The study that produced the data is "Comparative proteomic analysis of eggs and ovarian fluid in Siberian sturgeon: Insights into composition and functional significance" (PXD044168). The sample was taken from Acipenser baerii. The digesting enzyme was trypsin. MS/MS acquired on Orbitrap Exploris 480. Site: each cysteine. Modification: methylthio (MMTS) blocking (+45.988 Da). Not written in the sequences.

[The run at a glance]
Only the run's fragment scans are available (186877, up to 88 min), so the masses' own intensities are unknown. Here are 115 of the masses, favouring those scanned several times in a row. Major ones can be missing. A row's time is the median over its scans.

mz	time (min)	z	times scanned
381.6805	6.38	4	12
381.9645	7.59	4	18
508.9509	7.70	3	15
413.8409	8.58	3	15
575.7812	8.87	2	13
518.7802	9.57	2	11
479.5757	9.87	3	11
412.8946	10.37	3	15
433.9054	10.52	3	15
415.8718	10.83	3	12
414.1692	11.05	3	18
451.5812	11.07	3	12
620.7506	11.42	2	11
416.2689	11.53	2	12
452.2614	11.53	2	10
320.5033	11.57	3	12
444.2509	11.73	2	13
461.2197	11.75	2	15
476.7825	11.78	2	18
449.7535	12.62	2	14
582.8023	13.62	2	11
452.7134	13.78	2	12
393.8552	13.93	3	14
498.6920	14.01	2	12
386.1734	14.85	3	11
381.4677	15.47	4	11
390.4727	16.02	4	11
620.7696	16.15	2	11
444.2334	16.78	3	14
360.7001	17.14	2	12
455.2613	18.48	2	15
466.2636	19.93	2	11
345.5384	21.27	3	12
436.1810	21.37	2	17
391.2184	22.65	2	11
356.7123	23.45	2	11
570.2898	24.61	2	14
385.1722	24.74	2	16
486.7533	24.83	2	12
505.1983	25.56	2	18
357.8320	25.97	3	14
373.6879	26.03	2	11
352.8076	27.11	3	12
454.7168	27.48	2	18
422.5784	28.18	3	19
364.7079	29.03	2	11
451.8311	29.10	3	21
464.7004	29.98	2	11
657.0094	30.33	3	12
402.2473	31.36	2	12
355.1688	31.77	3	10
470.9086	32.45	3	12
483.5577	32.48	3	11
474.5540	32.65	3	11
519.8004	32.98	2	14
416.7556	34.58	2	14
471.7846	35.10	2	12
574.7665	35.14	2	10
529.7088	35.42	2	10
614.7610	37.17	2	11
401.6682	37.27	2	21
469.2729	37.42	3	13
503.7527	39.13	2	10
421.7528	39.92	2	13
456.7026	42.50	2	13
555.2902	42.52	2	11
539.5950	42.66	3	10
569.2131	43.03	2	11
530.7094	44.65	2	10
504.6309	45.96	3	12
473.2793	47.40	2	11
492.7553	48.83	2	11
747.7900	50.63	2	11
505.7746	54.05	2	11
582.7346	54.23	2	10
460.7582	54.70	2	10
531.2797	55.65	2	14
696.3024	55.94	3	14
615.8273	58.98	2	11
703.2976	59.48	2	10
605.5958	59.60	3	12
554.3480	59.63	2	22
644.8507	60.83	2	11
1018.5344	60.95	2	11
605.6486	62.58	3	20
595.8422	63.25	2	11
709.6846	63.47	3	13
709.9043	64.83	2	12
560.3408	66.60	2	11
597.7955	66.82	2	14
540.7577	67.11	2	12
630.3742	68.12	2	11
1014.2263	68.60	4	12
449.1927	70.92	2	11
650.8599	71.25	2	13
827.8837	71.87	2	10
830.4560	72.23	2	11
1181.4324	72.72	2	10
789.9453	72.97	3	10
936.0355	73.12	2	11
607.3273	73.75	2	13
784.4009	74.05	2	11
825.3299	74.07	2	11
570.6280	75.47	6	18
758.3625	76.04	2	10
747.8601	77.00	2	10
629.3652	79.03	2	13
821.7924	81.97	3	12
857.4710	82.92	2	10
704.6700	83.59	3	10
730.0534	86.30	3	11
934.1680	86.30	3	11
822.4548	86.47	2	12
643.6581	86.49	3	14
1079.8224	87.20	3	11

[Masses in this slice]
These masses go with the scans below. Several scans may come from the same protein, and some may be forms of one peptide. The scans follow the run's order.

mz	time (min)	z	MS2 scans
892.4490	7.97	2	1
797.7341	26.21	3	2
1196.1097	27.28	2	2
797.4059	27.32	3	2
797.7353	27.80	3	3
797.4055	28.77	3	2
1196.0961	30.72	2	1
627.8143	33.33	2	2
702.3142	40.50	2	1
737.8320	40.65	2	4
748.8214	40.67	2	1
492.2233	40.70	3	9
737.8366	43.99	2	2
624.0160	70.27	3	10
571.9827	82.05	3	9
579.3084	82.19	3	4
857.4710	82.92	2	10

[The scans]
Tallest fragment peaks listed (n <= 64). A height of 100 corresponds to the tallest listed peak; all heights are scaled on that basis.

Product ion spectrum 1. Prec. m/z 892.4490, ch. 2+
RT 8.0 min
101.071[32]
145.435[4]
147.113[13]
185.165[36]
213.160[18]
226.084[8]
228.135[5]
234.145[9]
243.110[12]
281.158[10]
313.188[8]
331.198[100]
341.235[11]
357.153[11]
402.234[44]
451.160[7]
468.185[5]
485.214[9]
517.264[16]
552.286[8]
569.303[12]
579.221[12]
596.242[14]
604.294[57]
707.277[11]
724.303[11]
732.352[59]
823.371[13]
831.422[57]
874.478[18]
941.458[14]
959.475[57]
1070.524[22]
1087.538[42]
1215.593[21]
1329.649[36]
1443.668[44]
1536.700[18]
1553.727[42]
Ions assigned:
147.113: y1
234.145: y2
331.198: y3
402.234: y4
517.264: y5
604.294: y6
732.352: y7
831.422: y8
959.475: y9
1087.538: y10
1215.593: y11
1329.649: y12
213.160: b2
569.303: b5
313.188: y3-H2O
1553.727: y14-H2O
185.165: a2
228.135: internal VQ
243.110: internal QN
357.153: internal QNN
485.214: internal QNNQ
101.071: Imm-Q
Suggested sequence: LVQNNQQQVQSDAPSK - confident

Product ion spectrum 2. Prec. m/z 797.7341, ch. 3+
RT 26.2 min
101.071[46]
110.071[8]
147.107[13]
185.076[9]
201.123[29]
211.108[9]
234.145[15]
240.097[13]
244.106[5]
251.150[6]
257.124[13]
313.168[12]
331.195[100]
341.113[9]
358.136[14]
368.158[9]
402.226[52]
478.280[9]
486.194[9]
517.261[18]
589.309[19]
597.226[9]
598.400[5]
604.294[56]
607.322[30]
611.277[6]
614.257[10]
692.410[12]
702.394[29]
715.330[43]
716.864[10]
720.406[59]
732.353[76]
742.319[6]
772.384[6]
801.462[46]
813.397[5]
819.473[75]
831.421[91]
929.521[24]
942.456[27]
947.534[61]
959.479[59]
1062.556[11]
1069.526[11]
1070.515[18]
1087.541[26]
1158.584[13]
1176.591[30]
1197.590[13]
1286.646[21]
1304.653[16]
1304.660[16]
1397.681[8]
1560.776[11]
Against scan 1, the neutral mass is about 607.30 Da heavier. The peaks in common include that scan's y2, y3, y5, y6, y7, y8, y9 and y10. Moved by the same mass: that scan's b5 to 1176.591 (b10 here).
Ions assigned:
234.145: y2
331.195: y3
517.261: y5
604.294: y6
732.353: y7
831.421: y8
959.479: y9
1087.541: y10
607.322: b5
720.406: b6
819.473: b7
947.534: b8
1062.556: b9
1176.591: b10
1304.660: b11
716.864: b12^2+
1560.776: b13
715.330: y7-NH3
942.456: y9-NH3
1069.526: y10-H2O
1070.515: y10-NH3
1197.590: y11-H2O
211.108: b2-H2O
589.309: b5-H2O
702.394: b6-H2O
801.462: b7-H2O
929.521: b8-H2O
1158.584: b10-H2O
1286.646: b11-H2O
772.384: b13-NH3^2+
201.123: a2
692.410: a6
251.150: internal HL
257.124: internal QQ
358.136: internal QN(deam)N
478.280: internal VLQH
486.194: internal QN(deam)NQ
101.071: Imm-Q
110.071: Imm-H
Suggested sequence: EVLQHLVQN(deam)NQQQVQSDAPSK - likely; else EVLQHLVQNN(deam)QQQVQSDAPSK - unlikely
The peaks do not settle the modification site.

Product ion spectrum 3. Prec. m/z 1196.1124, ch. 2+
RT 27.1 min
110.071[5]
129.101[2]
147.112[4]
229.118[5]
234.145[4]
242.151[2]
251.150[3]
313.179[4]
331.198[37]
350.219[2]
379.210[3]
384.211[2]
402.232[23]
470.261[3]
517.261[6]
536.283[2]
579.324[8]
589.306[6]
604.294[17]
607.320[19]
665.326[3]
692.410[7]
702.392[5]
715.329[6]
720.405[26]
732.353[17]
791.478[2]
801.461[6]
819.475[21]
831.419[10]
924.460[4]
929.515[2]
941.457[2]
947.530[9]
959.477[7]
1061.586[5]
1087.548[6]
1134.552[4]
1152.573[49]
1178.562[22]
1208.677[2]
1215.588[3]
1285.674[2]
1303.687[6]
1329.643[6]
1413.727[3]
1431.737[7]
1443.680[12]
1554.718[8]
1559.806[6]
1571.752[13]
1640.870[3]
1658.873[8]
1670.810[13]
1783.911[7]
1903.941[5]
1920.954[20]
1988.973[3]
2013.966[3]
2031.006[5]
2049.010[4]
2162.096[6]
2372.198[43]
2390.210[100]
Ions assigned:
147.112: y1
234.145: y2
331.198: y3
402.232: y4
517.261: y5
604.294: y6
732.353: y7
831.419: y8
959.477: y9
1087.548: y10
1215.588: y11
1329.643: y12
665.326: y12^2+
1443.680: y13
1571.752: y14
1670.810: y15
1783.911: y16
1920.954: y17
2049.010: y18
2162.096: y19
229.118: b2
470.261: b4
607.320: b5
720.405: b6
819.475: b7
947.530: b8
1061.586: b9
1303.687: b11
1431.737: b12
1559.806: b13
1658.873: b14
1988.973: b17
129.101: y1-H2O
715.329: y7-NH3
941.457: y9-H2O
1554.718: y14-NH3
1903.941: y17-NH3
2031.006: y18-H2O
589.306: b5-H2O
702.392: b6-H2O
801.461: b7-H2O
929.515: b8-H2O
1285.674: b11-H2O
1413.727: b12-H2O
1640.870: b14-H2O
579.324: a5
692.410: a6
791.478: a7
2390.210: parent
242.151: internal LQ
251.150: internal HL
350.219: internal HLV
379.210: internal LQH
110.071: Imm-H
Suggested sequence: EVLQHLVQNNQQQVQSDAPSK as its M+1 isotope - confident

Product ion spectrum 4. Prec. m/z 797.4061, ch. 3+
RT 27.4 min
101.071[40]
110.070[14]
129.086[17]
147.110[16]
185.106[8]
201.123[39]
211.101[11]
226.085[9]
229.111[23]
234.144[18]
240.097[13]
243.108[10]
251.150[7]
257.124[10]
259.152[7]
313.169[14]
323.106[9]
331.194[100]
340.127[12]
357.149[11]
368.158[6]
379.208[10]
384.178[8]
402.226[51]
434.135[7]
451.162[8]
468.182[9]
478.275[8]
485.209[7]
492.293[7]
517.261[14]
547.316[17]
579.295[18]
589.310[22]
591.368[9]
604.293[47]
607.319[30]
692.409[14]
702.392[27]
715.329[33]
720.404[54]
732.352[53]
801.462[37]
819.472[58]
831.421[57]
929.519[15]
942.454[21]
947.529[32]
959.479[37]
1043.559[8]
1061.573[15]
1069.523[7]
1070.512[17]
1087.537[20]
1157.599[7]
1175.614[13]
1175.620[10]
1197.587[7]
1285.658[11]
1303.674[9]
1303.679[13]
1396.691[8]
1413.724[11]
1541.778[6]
Relative to scan 1, this peptide measures about 606.31 Da heavier. The peaks in common include that scan's y2, y3, y5, y6, y7, y8, y9 and y10. Shifted by that mass: scan 1's b2 to 819.472 (b7 here), b5 to 1175.614 (b10 here).
Ions assigned:
234.144: y2
331.194: y3
517.261: y5
604.293: y6
732.352: y7
831.421: y8
959.479: y9
1087.537: y10
607.319: b5
720.404: b6
819.472: b7
947.529: b8
1061.573: b9
1175.614: b10
1303.674: b11
715.329: y7-NH3
942.454: y9-NH3
1069.523: y10-H2O
1070.512: y10-NH3
1197.587: y11-H2O
589.310: b5-H2O
702.392: b6-H2O
801.462: b7-H2O
929.519: b8-H2O
1043.559: b9-H2O
1157.599: b10-H2O
1285.658: b11-H2O
1413.724: b12-H2O
1541.778: b13-H2O
201.123: a2
692.409: a6
243.108: internal QN
251.150: internal HL
257.124: internal QQ
357.149: internal QNN
379.208: internal LQH
478.275: internal VLQH
485.209: internal QNNQ
492.293: internal LQHL
101.071: Imm-Q
110.070: Imm-H
Suggested sequence: EVLQHLVQNNQQQVQSDAPSK - confident

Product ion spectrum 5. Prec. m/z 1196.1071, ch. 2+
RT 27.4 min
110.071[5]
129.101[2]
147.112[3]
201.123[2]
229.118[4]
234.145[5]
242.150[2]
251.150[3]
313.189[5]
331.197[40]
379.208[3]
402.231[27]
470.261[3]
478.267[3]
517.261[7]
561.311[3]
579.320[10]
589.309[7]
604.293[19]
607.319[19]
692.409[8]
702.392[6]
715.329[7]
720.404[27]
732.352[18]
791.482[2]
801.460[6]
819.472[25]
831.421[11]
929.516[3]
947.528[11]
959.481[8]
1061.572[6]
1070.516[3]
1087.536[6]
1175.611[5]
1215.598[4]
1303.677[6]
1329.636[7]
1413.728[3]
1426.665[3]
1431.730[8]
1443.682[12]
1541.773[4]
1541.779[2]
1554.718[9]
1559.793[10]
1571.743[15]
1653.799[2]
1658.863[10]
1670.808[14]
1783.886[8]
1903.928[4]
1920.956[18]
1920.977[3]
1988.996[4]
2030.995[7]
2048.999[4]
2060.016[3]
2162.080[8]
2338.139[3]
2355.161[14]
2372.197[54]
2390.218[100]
Ions assigned:
147.112: y1
234.145: y2
331.197: y3
402.231: y4
517.261: y5
604.293: y6
732.352: y7
831.421: y8
959.481: y9
1087.536: y10
1215.598: y11
1329.636: y12
1443.682: y13
1571.743: y14
1670.808: y15
1783.886: y16
1920.956: y17
2048.999: y18
2162.080: y19
229.118: b2
470.261: b4
607.319: b5
720.404: b6
819.472: b7
947.528: b8
1061.572: b9
1175.611: b10
1303.677: b11
1431.730: b12
1559.793: b13
1658.863: b14
1988.996: b17
2060.016: b18
129.101: y1-H2O
313.189: y3-H2O
715.329: y7-NH3
1070.516: y10-NH3
1426.665: y13-NH3
1554.718: y14-NH3
1653.799: y15-NH3
1903.928: y17-NH3
2030.995: y18-H2O
589.309: b5-H2O
702.392: b6-H2O
801.460: b7-H2O
929.516: b8-H2O
1413.728: b12-H2O
1541.779: b13-H2O
201.123: a2
692.409: a6
791.482: a7
2390.218: parent
242.150: internal LQ
251.150: internal HL
379.208: internal LQH
110.071: Imm-H
Suggested sequence: EVLQHLVQNNQQQVQSDAPSK as its M+1 isotope - confident

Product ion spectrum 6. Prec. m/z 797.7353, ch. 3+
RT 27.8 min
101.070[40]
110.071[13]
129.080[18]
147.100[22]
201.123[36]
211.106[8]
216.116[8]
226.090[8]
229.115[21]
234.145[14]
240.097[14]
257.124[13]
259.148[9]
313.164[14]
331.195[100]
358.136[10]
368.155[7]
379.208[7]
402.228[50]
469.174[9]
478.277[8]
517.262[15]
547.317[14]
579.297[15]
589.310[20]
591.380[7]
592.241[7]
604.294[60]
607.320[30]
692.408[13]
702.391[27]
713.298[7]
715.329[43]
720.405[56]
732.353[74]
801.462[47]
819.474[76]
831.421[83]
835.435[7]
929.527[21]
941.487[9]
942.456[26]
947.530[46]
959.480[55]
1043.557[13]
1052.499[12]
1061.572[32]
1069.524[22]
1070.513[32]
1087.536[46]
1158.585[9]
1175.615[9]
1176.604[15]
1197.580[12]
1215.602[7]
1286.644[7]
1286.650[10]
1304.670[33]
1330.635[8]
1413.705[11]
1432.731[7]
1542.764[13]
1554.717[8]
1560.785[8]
Compared with scan 4, the neutral mass is about 0.99 Da heavier. The peaks in common include that scan's y2, y3, y5, y6, y7, y8, y9 and y10. Shifted by that mass: scan 4's b10 to 1176.604, b11 to 1304.670.
Ions assigned:
234.145: y2
331.195: y3
517.262: y5
604.294: y6
732.353: y7
831.421: y8
959.480: y9
1087.536: y10
1215.602: y11
1330.635: y12
229.115: b2
607.320: b5
720.405: b6
819.474: b7
947.530: b8
1061.572: b9
1176.604: b10
1304.670: b11
1432.731: b12
1560.785: b13
715.329: y7-NH3
942.456: y9-NH3
1069.524: y10-H2O
1070.513: y10-NH3
1197.580: y11-H2O
1554.717: y14-H2O
211.106: b2-H2O
589.310: b5-H2O
702.391: b6-H2O
801.462: b7-H2O
929.527: b8-H2O
1043.557: b9-H2O
1158.585: b10-H2O
1286.650: b11-H2O
1542.764: b13-H2O
201.123: a2
692.408: a6
257.124: internal QQ
358.136: internal QNN(deam)
379.208: internal LQH
478.277: internal VLQH
101.070: Imm-Q
110.071: Imm-H
Suggested sequence: EVLQHLVQNN(deam)QQQVQSDAPSK - probable

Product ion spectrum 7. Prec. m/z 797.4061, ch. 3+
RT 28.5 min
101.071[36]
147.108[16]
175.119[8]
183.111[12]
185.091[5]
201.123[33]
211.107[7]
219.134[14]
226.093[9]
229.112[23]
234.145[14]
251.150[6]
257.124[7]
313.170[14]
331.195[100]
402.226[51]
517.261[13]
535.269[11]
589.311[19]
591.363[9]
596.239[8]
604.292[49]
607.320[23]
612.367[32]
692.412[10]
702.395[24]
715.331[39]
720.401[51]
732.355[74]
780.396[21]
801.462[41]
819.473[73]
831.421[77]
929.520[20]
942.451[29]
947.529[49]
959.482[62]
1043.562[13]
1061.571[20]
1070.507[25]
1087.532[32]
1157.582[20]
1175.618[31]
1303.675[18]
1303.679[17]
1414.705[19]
Same precursor as scan 4. Shared peaks include scan 4's y2, y3, y5, y6, y7, y8, y9 and y10.
Ions assigned:
234.145: y2
331.195: y3
517.261: y5
604.292: y6
732.355: y7
831.421: y8
959.482: y9
1087.532: y10
607.320: b5
720.401: b6
819.473: b7
947.529: b8
1061.571: b9
1175.618: b10
1303.675: b11
780.396: b13^2+
715.331: y7-NH3
942.451: y9-NH3
1070.507: y10-NH3
535.269: y10-H2O^2+
211.107: b2-H2O
589.311: b5-H2O
702.395: b6-H2O
801.462: b7-H2O
929.520: b8-H2O
1043.562: b9-H2O
1414.705: b12-NH3
201.123: a2
692.412: a6
185.091: internal PS
251.150: internal HL
257.124: internal QQ
101.071: Imm-Q
Suggested sequence: EVLQHLVQNNQQQVQSDAPSK - confident

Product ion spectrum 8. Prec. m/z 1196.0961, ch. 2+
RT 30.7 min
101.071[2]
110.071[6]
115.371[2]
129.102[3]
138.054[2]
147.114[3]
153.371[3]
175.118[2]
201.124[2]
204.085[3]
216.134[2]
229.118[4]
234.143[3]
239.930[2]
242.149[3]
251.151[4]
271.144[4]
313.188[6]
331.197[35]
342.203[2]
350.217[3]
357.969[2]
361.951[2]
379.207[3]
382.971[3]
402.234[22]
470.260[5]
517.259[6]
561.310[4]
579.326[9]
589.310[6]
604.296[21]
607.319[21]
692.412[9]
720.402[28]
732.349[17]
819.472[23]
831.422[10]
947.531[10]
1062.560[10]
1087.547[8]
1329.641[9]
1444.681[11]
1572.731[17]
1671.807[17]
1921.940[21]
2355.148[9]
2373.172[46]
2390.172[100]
The same neutral mass as scan 6, at another charge, but 3 min later. A modification may sit on another residue here, which would move the fragments between the two sites. Shared peaks include scan 6's b8, y2, y3, y5, y6, y7, y8 and y10.
Ions assigned:
147.114: y1
234.143: y2
331.197: y3
402.234: y4
517.259: y5
604.296: y6
732.349: y7
831.422: y8
1087.547: y10
1329.641: y12
1444.681: y13
1572.731: y14
1671.807: y15
1921.940: y17
229.118: b2
342.203: b3
470.260: b4
607.319: b5
720.402: b6
819.472: b7
947.531: b8
1062.560: b9
129.102: y1-H2O
216.134: y2-H2O
313.188: y3-H2O
589.310: b5-H2O
201.124: a2
579.326: a5
692.412: a6
242.149: internal LQ
251.151: internal HL
350.217: internal HLV
379.207: internal LQH
101.071: Imm-Q
110.071: Imm-H
Suggested sequence: EVLQHLVQN(deam)NQQQVQSDAPSK - confident

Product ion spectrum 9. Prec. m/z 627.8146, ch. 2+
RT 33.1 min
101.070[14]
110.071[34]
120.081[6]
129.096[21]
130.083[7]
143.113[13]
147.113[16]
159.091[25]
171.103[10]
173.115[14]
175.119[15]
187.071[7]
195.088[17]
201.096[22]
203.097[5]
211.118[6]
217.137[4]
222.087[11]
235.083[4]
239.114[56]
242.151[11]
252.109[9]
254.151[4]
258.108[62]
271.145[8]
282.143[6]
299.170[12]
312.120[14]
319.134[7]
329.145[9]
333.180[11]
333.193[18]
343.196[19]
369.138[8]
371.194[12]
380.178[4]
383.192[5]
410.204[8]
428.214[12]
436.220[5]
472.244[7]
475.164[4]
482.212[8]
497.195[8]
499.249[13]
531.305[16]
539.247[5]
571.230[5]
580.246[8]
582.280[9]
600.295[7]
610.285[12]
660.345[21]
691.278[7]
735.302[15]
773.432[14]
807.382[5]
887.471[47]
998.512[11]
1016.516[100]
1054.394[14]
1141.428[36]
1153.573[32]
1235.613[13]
Ions assigned:
175.119: y1
531.305: y4
660.345: y5
773.432: y6
887.471: y7
1016.516: y8
1153.573: y9
239.114: b2
998.512: y8-H2O
211.118: a2
110.071: Imm-H
159.091: Imm-W
Suggested sequence: THENIEGIWR - confident

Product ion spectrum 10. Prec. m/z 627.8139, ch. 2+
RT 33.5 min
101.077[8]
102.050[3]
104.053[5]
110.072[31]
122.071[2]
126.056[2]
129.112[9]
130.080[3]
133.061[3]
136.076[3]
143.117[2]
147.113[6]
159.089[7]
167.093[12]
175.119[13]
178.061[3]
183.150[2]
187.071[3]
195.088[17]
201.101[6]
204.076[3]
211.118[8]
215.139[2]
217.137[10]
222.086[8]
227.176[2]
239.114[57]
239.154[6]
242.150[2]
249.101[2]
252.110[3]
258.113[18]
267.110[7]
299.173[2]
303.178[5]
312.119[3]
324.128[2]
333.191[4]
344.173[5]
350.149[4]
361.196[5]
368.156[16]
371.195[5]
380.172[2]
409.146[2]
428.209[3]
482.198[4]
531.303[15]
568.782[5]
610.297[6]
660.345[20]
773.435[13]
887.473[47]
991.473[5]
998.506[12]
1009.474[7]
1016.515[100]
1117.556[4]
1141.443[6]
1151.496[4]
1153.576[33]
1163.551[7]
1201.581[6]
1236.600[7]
The same precursor as scan 9 and at about the same time. Shared peaks include that scan's b2, y1, y4, y5, y6, y7, y8 and y9.
Ions assigned:
175.119: y1
361.196: y2
531.303: y4
660.345: y5
773.435: y6
887.473: y7
1016.515: y8
1153.576: y9
239.114: b2
368.156: b3
482.198: b4
344.173: y2-NH3
998.506: y8-H2O
568.782: y9-NH3^2+
350.149: b3-H2O
211.118: a2
187.071: internal EG
267.110: internal HE
110.072: Imm-H
129.112: Imm-R
Suggested sequence: THENIEGIWR - confident

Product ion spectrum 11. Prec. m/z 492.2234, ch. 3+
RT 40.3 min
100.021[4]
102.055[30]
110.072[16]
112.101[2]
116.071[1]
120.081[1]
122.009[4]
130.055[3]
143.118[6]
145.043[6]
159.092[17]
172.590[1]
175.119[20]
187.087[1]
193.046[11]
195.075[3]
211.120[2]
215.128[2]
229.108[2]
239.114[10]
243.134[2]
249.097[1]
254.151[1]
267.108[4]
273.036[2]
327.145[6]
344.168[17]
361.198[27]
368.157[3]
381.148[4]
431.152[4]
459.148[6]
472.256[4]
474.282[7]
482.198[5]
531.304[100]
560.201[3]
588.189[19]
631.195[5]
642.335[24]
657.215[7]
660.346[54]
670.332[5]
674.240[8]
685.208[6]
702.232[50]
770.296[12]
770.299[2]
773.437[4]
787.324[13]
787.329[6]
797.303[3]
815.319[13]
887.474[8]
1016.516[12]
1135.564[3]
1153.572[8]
Compared with scan 9, this peptide measures about 220.03 Da heavier. Shared peaks include that scan's y1, y4, y5, y6, y7, y8 and y9. Moved by the same mass: that scan's b2 to 459.148 (b4 here).
Ions assigned:
175.119: y1
361.198: y2
474.282: y3
531.304: y4
660.346: y5
773.437: y6
887.474: y7
1016.516: y8
1153.572: y9
459.148: b4
588.189: b5
702.232: b6
815.319: b7
344.168: y2-NH3
172.590: y2-NH3^2+
642.335: y5-H2O
1135.564: y9-H2O
685.208: b6-NH3
797.303: b7-H2O
193.046: a2
431.152: a4
674.240: a6
787.324: a7
211.120: internal TH-CO
239.114: internal TH
243.134: internal IE
249.097: internal HE-H2O
267.108: internal HE
368.157: internal THE
381.148: internal HEN
482.198: internal THEN
102.055: Imm-E
110.072: Imm-H
159.092: Imm-W
Suggested sequence: ACTHENIEGIWR - confident

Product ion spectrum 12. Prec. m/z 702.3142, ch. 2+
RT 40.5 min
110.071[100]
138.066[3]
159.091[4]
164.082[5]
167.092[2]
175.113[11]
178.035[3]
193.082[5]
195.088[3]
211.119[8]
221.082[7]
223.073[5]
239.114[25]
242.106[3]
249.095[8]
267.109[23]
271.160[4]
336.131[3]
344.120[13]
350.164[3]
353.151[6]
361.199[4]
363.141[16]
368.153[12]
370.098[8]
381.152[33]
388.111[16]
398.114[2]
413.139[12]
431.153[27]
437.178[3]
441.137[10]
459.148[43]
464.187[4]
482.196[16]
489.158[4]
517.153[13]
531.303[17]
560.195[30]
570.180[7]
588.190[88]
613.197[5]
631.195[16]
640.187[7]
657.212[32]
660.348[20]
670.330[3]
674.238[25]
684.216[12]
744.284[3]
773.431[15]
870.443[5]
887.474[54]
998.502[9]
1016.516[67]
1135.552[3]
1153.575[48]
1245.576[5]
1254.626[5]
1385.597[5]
Compared with scan 11, the neutral mass is about 71.03 Da lighter. Shared peaks include that scan's y2, y4, y5, y6, y7, y8 and y9. Moved by the same mass: scan 11's b4 to 388.111 (b3 here), b5 to 517.153 (b4 here), b6 to 631.195 (b5 here), b7 to 744.284 (b6 here).
Ions assigned:
361.199: y2
531.303: y4
660.348: y5
773.431: y6
887.474: y7
1016.516: y8
1153.575: y9
1254.626: y10
388.111: b3
517.153: b4
631.195: b5
744.284: b6
870.443: y7-NH3
998.502: y8-H2O
370.098: b3-H2O
489.158: a4
211.119: internal TH-CO
239.114: internal TH
267.109: internal HE
363.141: internal HEN-H2O
381.152: internal HEN
110.071: Imm-H
159.091: Imm-W
Suggested sequence: CTHENIEGIWR - confident

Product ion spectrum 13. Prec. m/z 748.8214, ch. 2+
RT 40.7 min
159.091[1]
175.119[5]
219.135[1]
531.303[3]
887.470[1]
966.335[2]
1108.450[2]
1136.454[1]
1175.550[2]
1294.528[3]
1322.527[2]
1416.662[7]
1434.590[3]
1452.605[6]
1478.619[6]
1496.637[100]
Ions assigned:
175.119: y1
531.303: y4
887.470: y7
1175.550: y9
966.335: b8
1136.454: b10
1322.527: b11
1108.450: a10
1294.528: a11
1496.637: parent
159.091: Imm-W
Suggested sequence: ACTHENIEGIWR and a sodium ion in place of a proton (+21.982 Da), position not fixed by the fragments - possible

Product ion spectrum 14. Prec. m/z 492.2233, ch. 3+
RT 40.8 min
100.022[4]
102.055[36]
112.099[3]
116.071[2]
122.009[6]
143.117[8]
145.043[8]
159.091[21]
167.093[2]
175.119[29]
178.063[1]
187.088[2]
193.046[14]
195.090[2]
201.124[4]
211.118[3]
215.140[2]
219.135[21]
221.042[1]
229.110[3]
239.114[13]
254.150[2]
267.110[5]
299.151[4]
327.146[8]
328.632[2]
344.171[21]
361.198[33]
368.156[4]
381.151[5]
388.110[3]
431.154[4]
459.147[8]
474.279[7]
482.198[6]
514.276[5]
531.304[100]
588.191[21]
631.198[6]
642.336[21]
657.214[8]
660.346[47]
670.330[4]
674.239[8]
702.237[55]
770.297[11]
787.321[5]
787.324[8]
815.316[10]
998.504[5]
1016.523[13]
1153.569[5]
The same precursor as scan 11 and at about the same time. Recurring here: that scan's b7, y1, y2, y3, y4, y5, y8 and y9.
Ions assigned:
175.119: y1
361.198: y2
474.279: y3
531.304: y4
660.346: y5
1016.523: y8
1153.569: y9
221.042: b2
459.147: b4
588.191: b5
702.237: b6
815.316: b7
344.171: y2-NH3
514.276: y4-NH3
642.336: y5-H2O
998.504: y8-H2O
193.046: a2
431.154: a4
674.239: a6
787.321: a7
211.118: internal TH-CO
239.114: internal TH
267.110: internal HE
368.156: internal THE
381.151: internal HEN
388.110: internal CTH
482.198: internal THEN
102.055: Imm-E
159.091: Imm-W
Suggested sequence: ACTHENIEGIWR - confident

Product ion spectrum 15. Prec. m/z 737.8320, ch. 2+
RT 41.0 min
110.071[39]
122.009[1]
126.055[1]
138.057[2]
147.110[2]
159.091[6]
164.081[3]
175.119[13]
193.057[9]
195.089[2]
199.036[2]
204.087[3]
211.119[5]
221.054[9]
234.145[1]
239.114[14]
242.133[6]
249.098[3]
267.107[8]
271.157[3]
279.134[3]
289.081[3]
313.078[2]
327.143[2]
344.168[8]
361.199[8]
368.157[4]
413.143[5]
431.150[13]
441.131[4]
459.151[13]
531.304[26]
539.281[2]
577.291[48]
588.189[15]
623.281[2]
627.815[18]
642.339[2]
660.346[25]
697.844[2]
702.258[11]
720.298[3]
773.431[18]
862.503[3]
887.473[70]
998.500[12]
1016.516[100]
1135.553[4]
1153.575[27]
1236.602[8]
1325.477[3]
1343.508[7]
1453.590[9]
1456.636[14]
Same neutral mass as scan 11, at another charge. The peaks in common include that scan's y1, y2, y4, y5, y6, y7, y8 and y9.
Ions assigned:
175.119: y1
361.199: y2
531.304: y4
660.346: y5
773.431: y6
887.473: y7
1016.516: y8
1153.575: y9
577.291: y9^2+
627.815: y10^2+
459.151: b4
588.189: b5
344.168: y2-NH3
642.339: y5-H2O
998.500: y8-H2O
1236.602: y10-H2O
431.150: a4
211.119: internal TH-CO
239.114: internal TH
249.098: internal HE-H2O
267.107: internal HE
368.157: internal THE
110.071: Imm-H
159.091: Imm-W
Suggested sequence: ACTHENIEGIWR - confident

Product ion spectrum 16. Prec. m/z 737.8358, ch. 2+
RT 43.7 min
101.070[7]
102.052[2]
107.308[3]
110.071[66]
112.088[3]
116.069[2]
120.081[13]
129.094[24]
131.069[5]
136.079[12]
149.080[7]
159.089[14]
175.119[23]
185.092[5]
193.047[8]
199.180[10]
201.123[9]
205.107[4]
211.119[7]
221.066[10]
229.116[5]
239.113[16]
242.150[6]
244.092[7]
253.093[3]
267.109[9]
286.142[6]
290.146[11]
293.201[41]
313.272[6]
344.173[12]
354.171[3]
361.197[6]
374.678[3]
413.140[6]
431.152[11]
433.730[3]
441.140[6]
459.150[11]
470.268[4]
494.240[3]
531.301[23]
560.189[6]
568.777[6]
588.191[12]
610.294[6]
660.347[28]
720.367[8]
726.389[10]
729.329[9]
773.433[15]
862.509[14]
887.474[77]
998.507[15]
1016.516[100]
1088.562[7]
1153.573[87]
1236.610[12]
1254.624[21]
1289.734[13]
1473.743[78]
The same precursor as scan 15, but 3 min later. The peaks in common include scan 15's y1, y2, y4, y5, y6, y7, y8 and y9.
Ions assigned:
175.119: y1
361.197: y2
531.301: y4
660.347: y5
773.433: y6
887.474: y7
1016.516: y8
1153.573: y9
1254.624: y10
459.150: b4
588.191: b5
344.173: y2-NH3
998.507: y8-H2O
568.777: y9-NH3^2+
1236.610: y10-H2O
441.140: b4-H2O
193.047: a2
431.152: a4
211.119: internal TH-CO
239.113: internal TH
244.092: internal EN
267.109: internal HE
110.071: Imm-H
112.088: Imm-R-NH3
Suggested sequence: ACTHENIEGIWR - probable

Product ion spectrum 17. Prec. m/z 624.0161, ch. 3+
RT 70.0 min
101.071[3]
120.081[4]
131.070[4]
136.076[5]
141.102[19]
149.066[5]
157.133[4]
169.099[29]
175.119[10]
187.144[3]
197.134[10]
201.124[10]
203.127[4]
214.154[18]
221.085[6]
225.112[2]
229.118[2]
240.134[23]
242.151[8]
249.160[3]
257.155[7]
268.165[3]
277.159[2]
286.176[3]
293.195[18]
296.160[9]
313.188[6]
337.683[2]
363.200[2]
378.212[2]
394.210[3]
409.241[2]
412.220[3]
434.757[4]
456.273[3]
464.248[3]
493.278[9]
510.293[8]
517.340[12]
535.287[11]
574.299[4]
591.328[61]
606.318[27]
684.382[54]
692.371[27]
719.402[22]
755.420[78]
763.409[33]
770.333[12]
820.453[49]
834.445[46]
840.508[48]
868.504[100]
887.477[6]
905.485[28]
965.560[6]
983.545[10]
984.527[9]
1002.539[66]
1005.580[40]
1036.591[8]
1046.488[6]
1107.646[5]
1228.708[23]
Ions assigned:
175.119: y1
591.328: y5
692.371: y6
763.409: y7
834.445: y8
905.485: y9
1002.539: y10
456.273: b3
684.382: b5
755.420: b6
378.212: b6^2+
868.504: b7
434.757: b7^2+
965.560: b8
1036.591: b9
574.299: y5-NH3
337.683: y6-H2O^2+
887.477: y9-H2O
984.527: y10-H2O
510.293: b9-NH3^2+
840.508: a7
201.124: internal LD-CO
229.118: internal LD
240.134: internal PAA
412.220: internal PAAAT
120.081: Imm-F
Suggested sequence: RWILDALPAAATPTAFR - confident
Further peaks fit a co-eluting peptide: QIAITLAATSTR (2+, m/z 623.36): b2 242.151, b3 313.188, y3 363.200, y4 464.248, y5 535.287, y6 606.318, y7 719.402, y8 820.453

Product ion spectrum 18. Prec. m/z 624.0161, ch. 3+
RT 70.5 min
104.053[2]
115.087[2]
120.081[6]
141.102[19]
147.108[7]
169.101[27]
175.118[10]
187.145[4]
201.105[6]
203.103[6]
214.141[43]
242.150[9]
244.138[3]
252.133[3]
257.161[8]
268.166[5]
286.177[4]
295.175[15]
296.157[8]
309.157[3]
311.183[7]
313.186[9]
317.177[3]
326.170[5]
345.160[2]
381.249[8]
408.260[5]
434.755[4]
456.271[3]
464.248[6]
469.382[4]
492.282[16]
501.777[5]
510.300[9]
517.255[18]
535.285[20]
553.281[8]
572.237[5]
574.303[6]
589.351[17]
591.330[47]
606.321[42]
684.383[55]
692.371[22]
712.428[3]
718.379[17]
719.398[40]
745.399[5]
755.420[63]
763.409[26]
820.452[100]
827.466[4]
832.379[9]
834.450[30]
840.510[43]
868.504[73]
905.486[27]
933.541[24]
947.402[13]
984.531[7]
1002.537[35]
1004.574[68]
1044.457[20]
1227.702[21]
Same precursor as scan 17. Recurring here: scan 17's b7^2+, y1, y5, y6, y7, y8, y9 and y10.
Ions assigned:
175.118: y1
591.330: y5
692.371: y6
763.409: y7
834.450: y8
905.486: y9
1002.537: y10
501.777: y10^2+
456.271: b3
684.383: b5
755.420: b6
868.504: b7
434.755: b7^2+
574.303: y5-NH3
745.399: y7-H2O
984.531: y10-H2O
840.510: a7
120.081: Imm-F
Suggested sequence: RWILDALPAAATPTAFR - confident
Further peaks fit a co-eluting peptide: QIAITLAATSTR (2+, m/z 623.36): b2 242.150, b3 313.186, y4 464.248, y5 535.285, y6 606.321, y8 820.452, y9 933.541, y10 1004.574

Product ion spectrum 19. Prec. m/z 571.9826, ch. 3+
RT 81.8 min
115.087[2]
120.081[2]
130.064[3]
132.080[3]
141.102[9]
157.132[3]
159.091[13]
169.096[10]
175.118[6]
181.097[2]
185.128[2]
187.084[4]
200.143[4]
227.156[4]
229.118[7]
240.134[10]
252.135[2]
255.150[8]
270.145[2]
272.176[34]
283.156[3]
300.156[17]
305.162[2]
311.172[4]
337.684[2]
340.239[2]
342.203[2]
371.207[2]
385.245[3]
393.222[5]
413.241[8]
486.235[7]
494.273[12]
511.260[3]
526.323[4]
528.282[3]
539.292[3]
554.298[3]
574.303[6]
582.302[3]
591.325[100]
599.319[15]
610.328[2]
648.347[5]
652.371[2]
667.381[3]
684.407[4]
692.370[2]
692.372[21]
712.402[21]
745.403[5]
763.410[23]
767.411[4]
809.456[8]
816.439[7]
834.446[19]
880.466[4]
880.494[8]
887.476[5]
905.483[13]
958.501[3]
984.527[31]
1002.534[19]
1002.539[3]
Against scan 17, this peptide measures about 156.10 Da lighter. Recurring here: scan 17's y1, y5, y6, y7, y8, y9 and y10. Moved by the same mass: scan 17's b5 to 528.282 (b4 here), b6 to 599.319 (b5 here), b7 to 712.402 (b6 here), b8 to 809.456 (b7 here), b9 to 880.494 (b8 here).
Ions assigned:
175.118: y1
393.222: y3
494.273: y4
591.325: y5
692.372: y6
763.410: y7
834.446: y8
905.483: y9
1002.539: y10
528.282: b4
599.319: b5
712.402: b6
809.456: b7
880.494: b8
305.162: y2-NH3
574.303: y5-NH3
337.684: y6-H2O^2+
745.403: y7-H2O
816.439: y8-H2O
887.476: y9-H2O
984.527: y10-H2O
272.176: a2
684.407: a6
141.102: internal PA-CO
157.132: internal AL-CO
169.096: internal PA
185.128: internal AL
229.118: internal LD
240.134: internal PAA
252.135: internal ATP-H2O
270.145: internal ATP
300.156: internal LDA
311.172: internal PAAA
342.203: internal ILD
413.241: internal ILDA
120.081: Imm-F
159.091: Imm-W
Suggested sequence: WILDALPAAATPTAFR - confident

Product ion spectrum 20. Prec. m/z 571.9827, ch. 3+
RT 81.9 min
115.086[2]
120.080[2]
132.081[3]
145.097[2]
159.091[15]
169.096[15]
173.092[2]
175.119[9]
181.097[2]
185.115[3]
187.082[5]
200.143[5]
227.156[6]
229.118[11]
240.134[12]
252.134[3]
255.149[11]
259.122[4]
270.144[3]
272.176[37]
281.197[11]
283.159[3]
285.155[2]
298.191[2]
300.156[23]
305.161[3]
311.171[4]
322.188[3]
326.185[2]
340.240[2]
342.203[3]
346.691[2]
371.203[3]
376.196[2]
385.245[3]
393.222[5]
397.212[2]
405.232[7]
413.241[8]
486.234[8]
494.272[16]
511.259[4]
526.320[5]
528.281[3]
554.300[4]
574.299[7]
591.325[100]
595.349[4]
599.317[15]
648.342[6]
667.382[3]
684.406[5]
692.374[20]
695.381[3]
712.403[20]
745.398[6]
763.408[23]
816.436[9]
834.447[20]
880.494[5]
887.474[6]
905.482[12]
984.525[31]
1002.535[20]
Same precursor as scan 19 and at about the same time. Recurring here: scan 19's y3, y4, y5, y6, y7, y8, y9 and y10.
Ions assigned:
175.119: y1
322.188: y2
393.222: y3
494.272: y4
591.325: y5
692.374: y6
346.691: y6^2+
763.408: y7
834.447: y8
905.482: y9
1002.535: y10
528.281: b4
599.317: b5
712.403: b6
880.494: b8
305.161: y2-NH3
376.196: y3-NH3
574.299: y5-NH3
745.398: y7-H2O
816.436: y8-H2O
887.474: y9-H2O
984.525: y10-H2O
272.176: a2
684.406: a6
145.097: internal AT-CO
169.096: internal PA
173.092: internal AT
229.118: internal LD
240.134: internal PAA
252.134: internal ATP-H2O
270.144: internal ATP
300.156: internal LDA
311.171: internal PAAA
342.203: internal ILD
413.241: internal ILDA
120.080: Imm-F
159.091: Imm-W
Suggested sequence: WILDALPAAATPTAFR - confident

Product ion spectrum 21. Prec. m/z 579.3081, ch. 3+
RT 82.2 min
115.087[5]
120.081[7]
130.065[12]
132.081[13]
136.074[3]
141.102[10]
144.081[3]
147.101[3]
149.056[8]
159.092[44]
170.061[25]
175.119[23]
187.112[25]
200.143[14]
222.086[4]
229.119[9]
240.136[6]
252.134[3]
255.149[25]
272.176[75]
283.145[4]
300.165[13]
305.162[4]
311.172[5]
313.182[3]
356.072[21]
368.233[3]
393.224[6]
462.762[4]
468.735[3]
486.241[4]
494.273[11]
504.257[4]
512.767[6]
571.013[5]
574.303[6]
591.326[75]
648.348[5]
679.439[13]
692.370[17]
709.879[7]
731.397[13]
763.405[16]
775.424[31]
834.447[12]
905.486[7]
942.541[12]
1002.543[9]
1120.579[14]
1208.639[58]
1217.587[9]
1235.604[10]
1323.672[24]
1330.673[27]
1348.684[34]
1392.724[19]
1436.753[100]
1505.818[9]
Against scan 20, the neutral mass is about 21.98 Da heavier. Shared peaks include scan 20's y3, y4, y5, y6, y7, y8, y9 and y10.
Ions assigned:
175.119: y1
393.224: y3
494.273: y4
591.326: y5
692.370: y6
763.405: y7
834.447: y8
905.486: y9
1002.543: y10
1323.672: y13
1436.753: y14
775.424: y15^2+
305.162: y2-NH3
574.303: y5-NH3
709.879: y14-H2O^2+
272.176: a2
240.136: internal PAA
311.172: internal PAAA
120.081: Imm-F
159.092: Imm-W
Suggested sequence: WILDALPAAATPTAFR plus a sodium ion in place of a proton (+21.982 Da), site not determined - probable

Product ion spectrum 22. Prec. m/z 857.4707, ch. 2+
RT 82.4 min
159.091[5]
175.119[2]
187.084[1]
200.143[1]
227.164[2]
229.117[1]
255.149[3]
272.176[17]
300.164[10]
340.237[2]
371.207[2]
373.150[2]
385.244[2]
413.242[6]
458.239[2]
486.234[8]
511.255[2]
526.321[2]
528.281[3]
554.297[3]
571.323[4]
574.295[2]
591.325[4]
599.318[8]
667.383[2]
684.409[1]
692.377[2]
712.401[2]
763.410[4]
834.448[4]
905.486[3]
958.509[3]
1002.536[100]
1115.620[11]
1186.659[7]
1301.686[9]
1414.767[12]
The same neutral mass as scan 20, at another charge and at about the same time. Shared peaks include that scan's b6, y1, y5, y6, y7, y8, y9 and y10.
Ions assigned:
175.119: y1
591.325: y5
692.377: y6
763.410: y7
834.448: y8
905.486: y9
1002.536: y10
1115.620: y11
1186.659: y12
1301.686: y13
1414.767: y14
528.281: b4
599.318: b5
712.401: b6
574.295: y5-NH3
272.176: a2
571.323: a5
684.409: a6
229.117: internal LD
413.242: internal ILDA
159.091: Imm-W
Suggested sequence: WILDALPAAATPTAFR - confident

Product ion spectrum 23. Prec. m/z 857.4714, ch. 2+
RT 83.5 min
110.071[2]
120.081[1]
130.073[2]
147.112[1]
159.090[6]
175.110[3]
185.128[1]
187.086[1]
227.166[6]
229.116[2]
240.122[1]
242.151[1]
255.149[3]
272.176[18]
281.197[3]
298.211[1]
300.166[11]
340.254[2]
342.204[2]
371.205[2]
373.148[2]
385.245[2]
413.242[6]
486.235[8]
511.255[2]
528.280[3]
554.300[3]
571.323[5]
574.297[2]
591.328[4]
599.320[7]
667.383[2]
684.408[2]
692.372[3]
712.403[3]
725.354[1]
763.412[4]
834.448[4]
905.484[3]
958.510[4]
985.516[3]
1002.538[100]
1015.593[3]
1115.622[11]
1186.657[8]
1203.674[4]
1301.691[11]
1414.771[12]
Same precursor as scan 22. Shared peaks include scan 22's y7, y8, y9, y10, y11, y12, y13 and y14.
Ions assigned:
591.328: y5
692.372: y6
763.412: y7
834.448: y8
905.484: y9
1002.538: y10
1115.622: y11
1186.657: y12
1301.691: y13
1414.771: y14
528.280: b4
599.320: b5
712.403: b6
574.297: y5-NH3
985.516: y10-NH3
272.176: a2
571.323: a5
684.408: a6
185.128: internal AL
229.116: internal LD
342.204: internal ILD
413.242: internal ILDA
120.081: Imm-F
159.090: Imm-W
Suggested sequence: WILDALPAAATPTAFR - confident

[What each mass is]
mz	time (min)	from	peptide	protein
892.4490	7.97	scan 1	LVQNNQQQVQSDAPSK	Vitellogenin (E1AW13)
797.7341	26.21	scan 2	EVLQHLVQN(deam)NQQQVQSDAPSK (site uncertain)	Vitellogenin (E1AW13)
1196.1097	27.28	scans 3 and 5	EVLQHLVQNNQQQVQSDAPSK as its M+1 isotope	Vitellogenin (E1AW13)
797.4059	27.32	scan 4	EVLQHLVQNNQQQVQSDAPSK	Vitellogenin (E1AW13)
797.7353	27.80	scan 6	EVLQHLVQNN(deam)QQQVQSDAPSK	Vitellogenin (E1AW13)
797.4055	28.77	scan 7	EVLQHLVQNNQQQVQSDAPSK	Vitellogenin (E1AW13)
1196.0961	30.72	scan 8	EVLQHLVQN(deam)NQQQVQSDAPSK	Vitellogenin (E1AW13)
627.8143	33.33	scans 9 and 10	THENIEGIWR	Vitellogenin (E1AW13)
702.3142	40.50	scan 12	CTHENIEGIWR	Vitellogenin (E1AW13)
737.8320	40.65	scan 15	ACTHENIEGIWR	Vitellogenin (E1AW13)
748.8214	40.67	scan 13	ACTHENIEGIWR and a sodium ion in place of a proton (+21.982 Da), position not fixed by the fragments (only a guess)	Vitellogenin (E1AW13), if the peptide is right
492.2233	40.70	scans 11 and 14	ACTHENIEGIWR	Vitellogenin (E1AW13)
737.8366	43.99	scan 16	ACTHENIEGIWR	Vitellogenin (E1AW13)
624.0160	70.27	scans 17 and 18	RWILDALPAAATPTAFR	Vitellogenin (E1AW13)
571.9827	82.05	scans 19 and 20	WILDALPAAATPTAFR	Vitellogenin (E1AW13)
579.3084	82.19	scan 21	WILDALPAAATPTAFR + a sodium ion in place of a proton (+21.982 Da) (site open)	Vitellogenin (E1AW13)
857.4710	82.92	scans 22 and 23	WILDALPAAATPTAFR	Vitellogenin (E1AW13)

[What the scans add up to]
- Scans 1, 2, 3, 4, 5, 6, 7, 8, 9, 10, 11, 12, 14, 15, 16, 17, 18, 19, 20, 21, 22 and 23: 7 peptides of Vitellogenin (E1AW13, Acipenser baerii). These scans cover residues 297-317, 327-338 and 348-364 of its 1669 residues. Scan 13 may belong here too.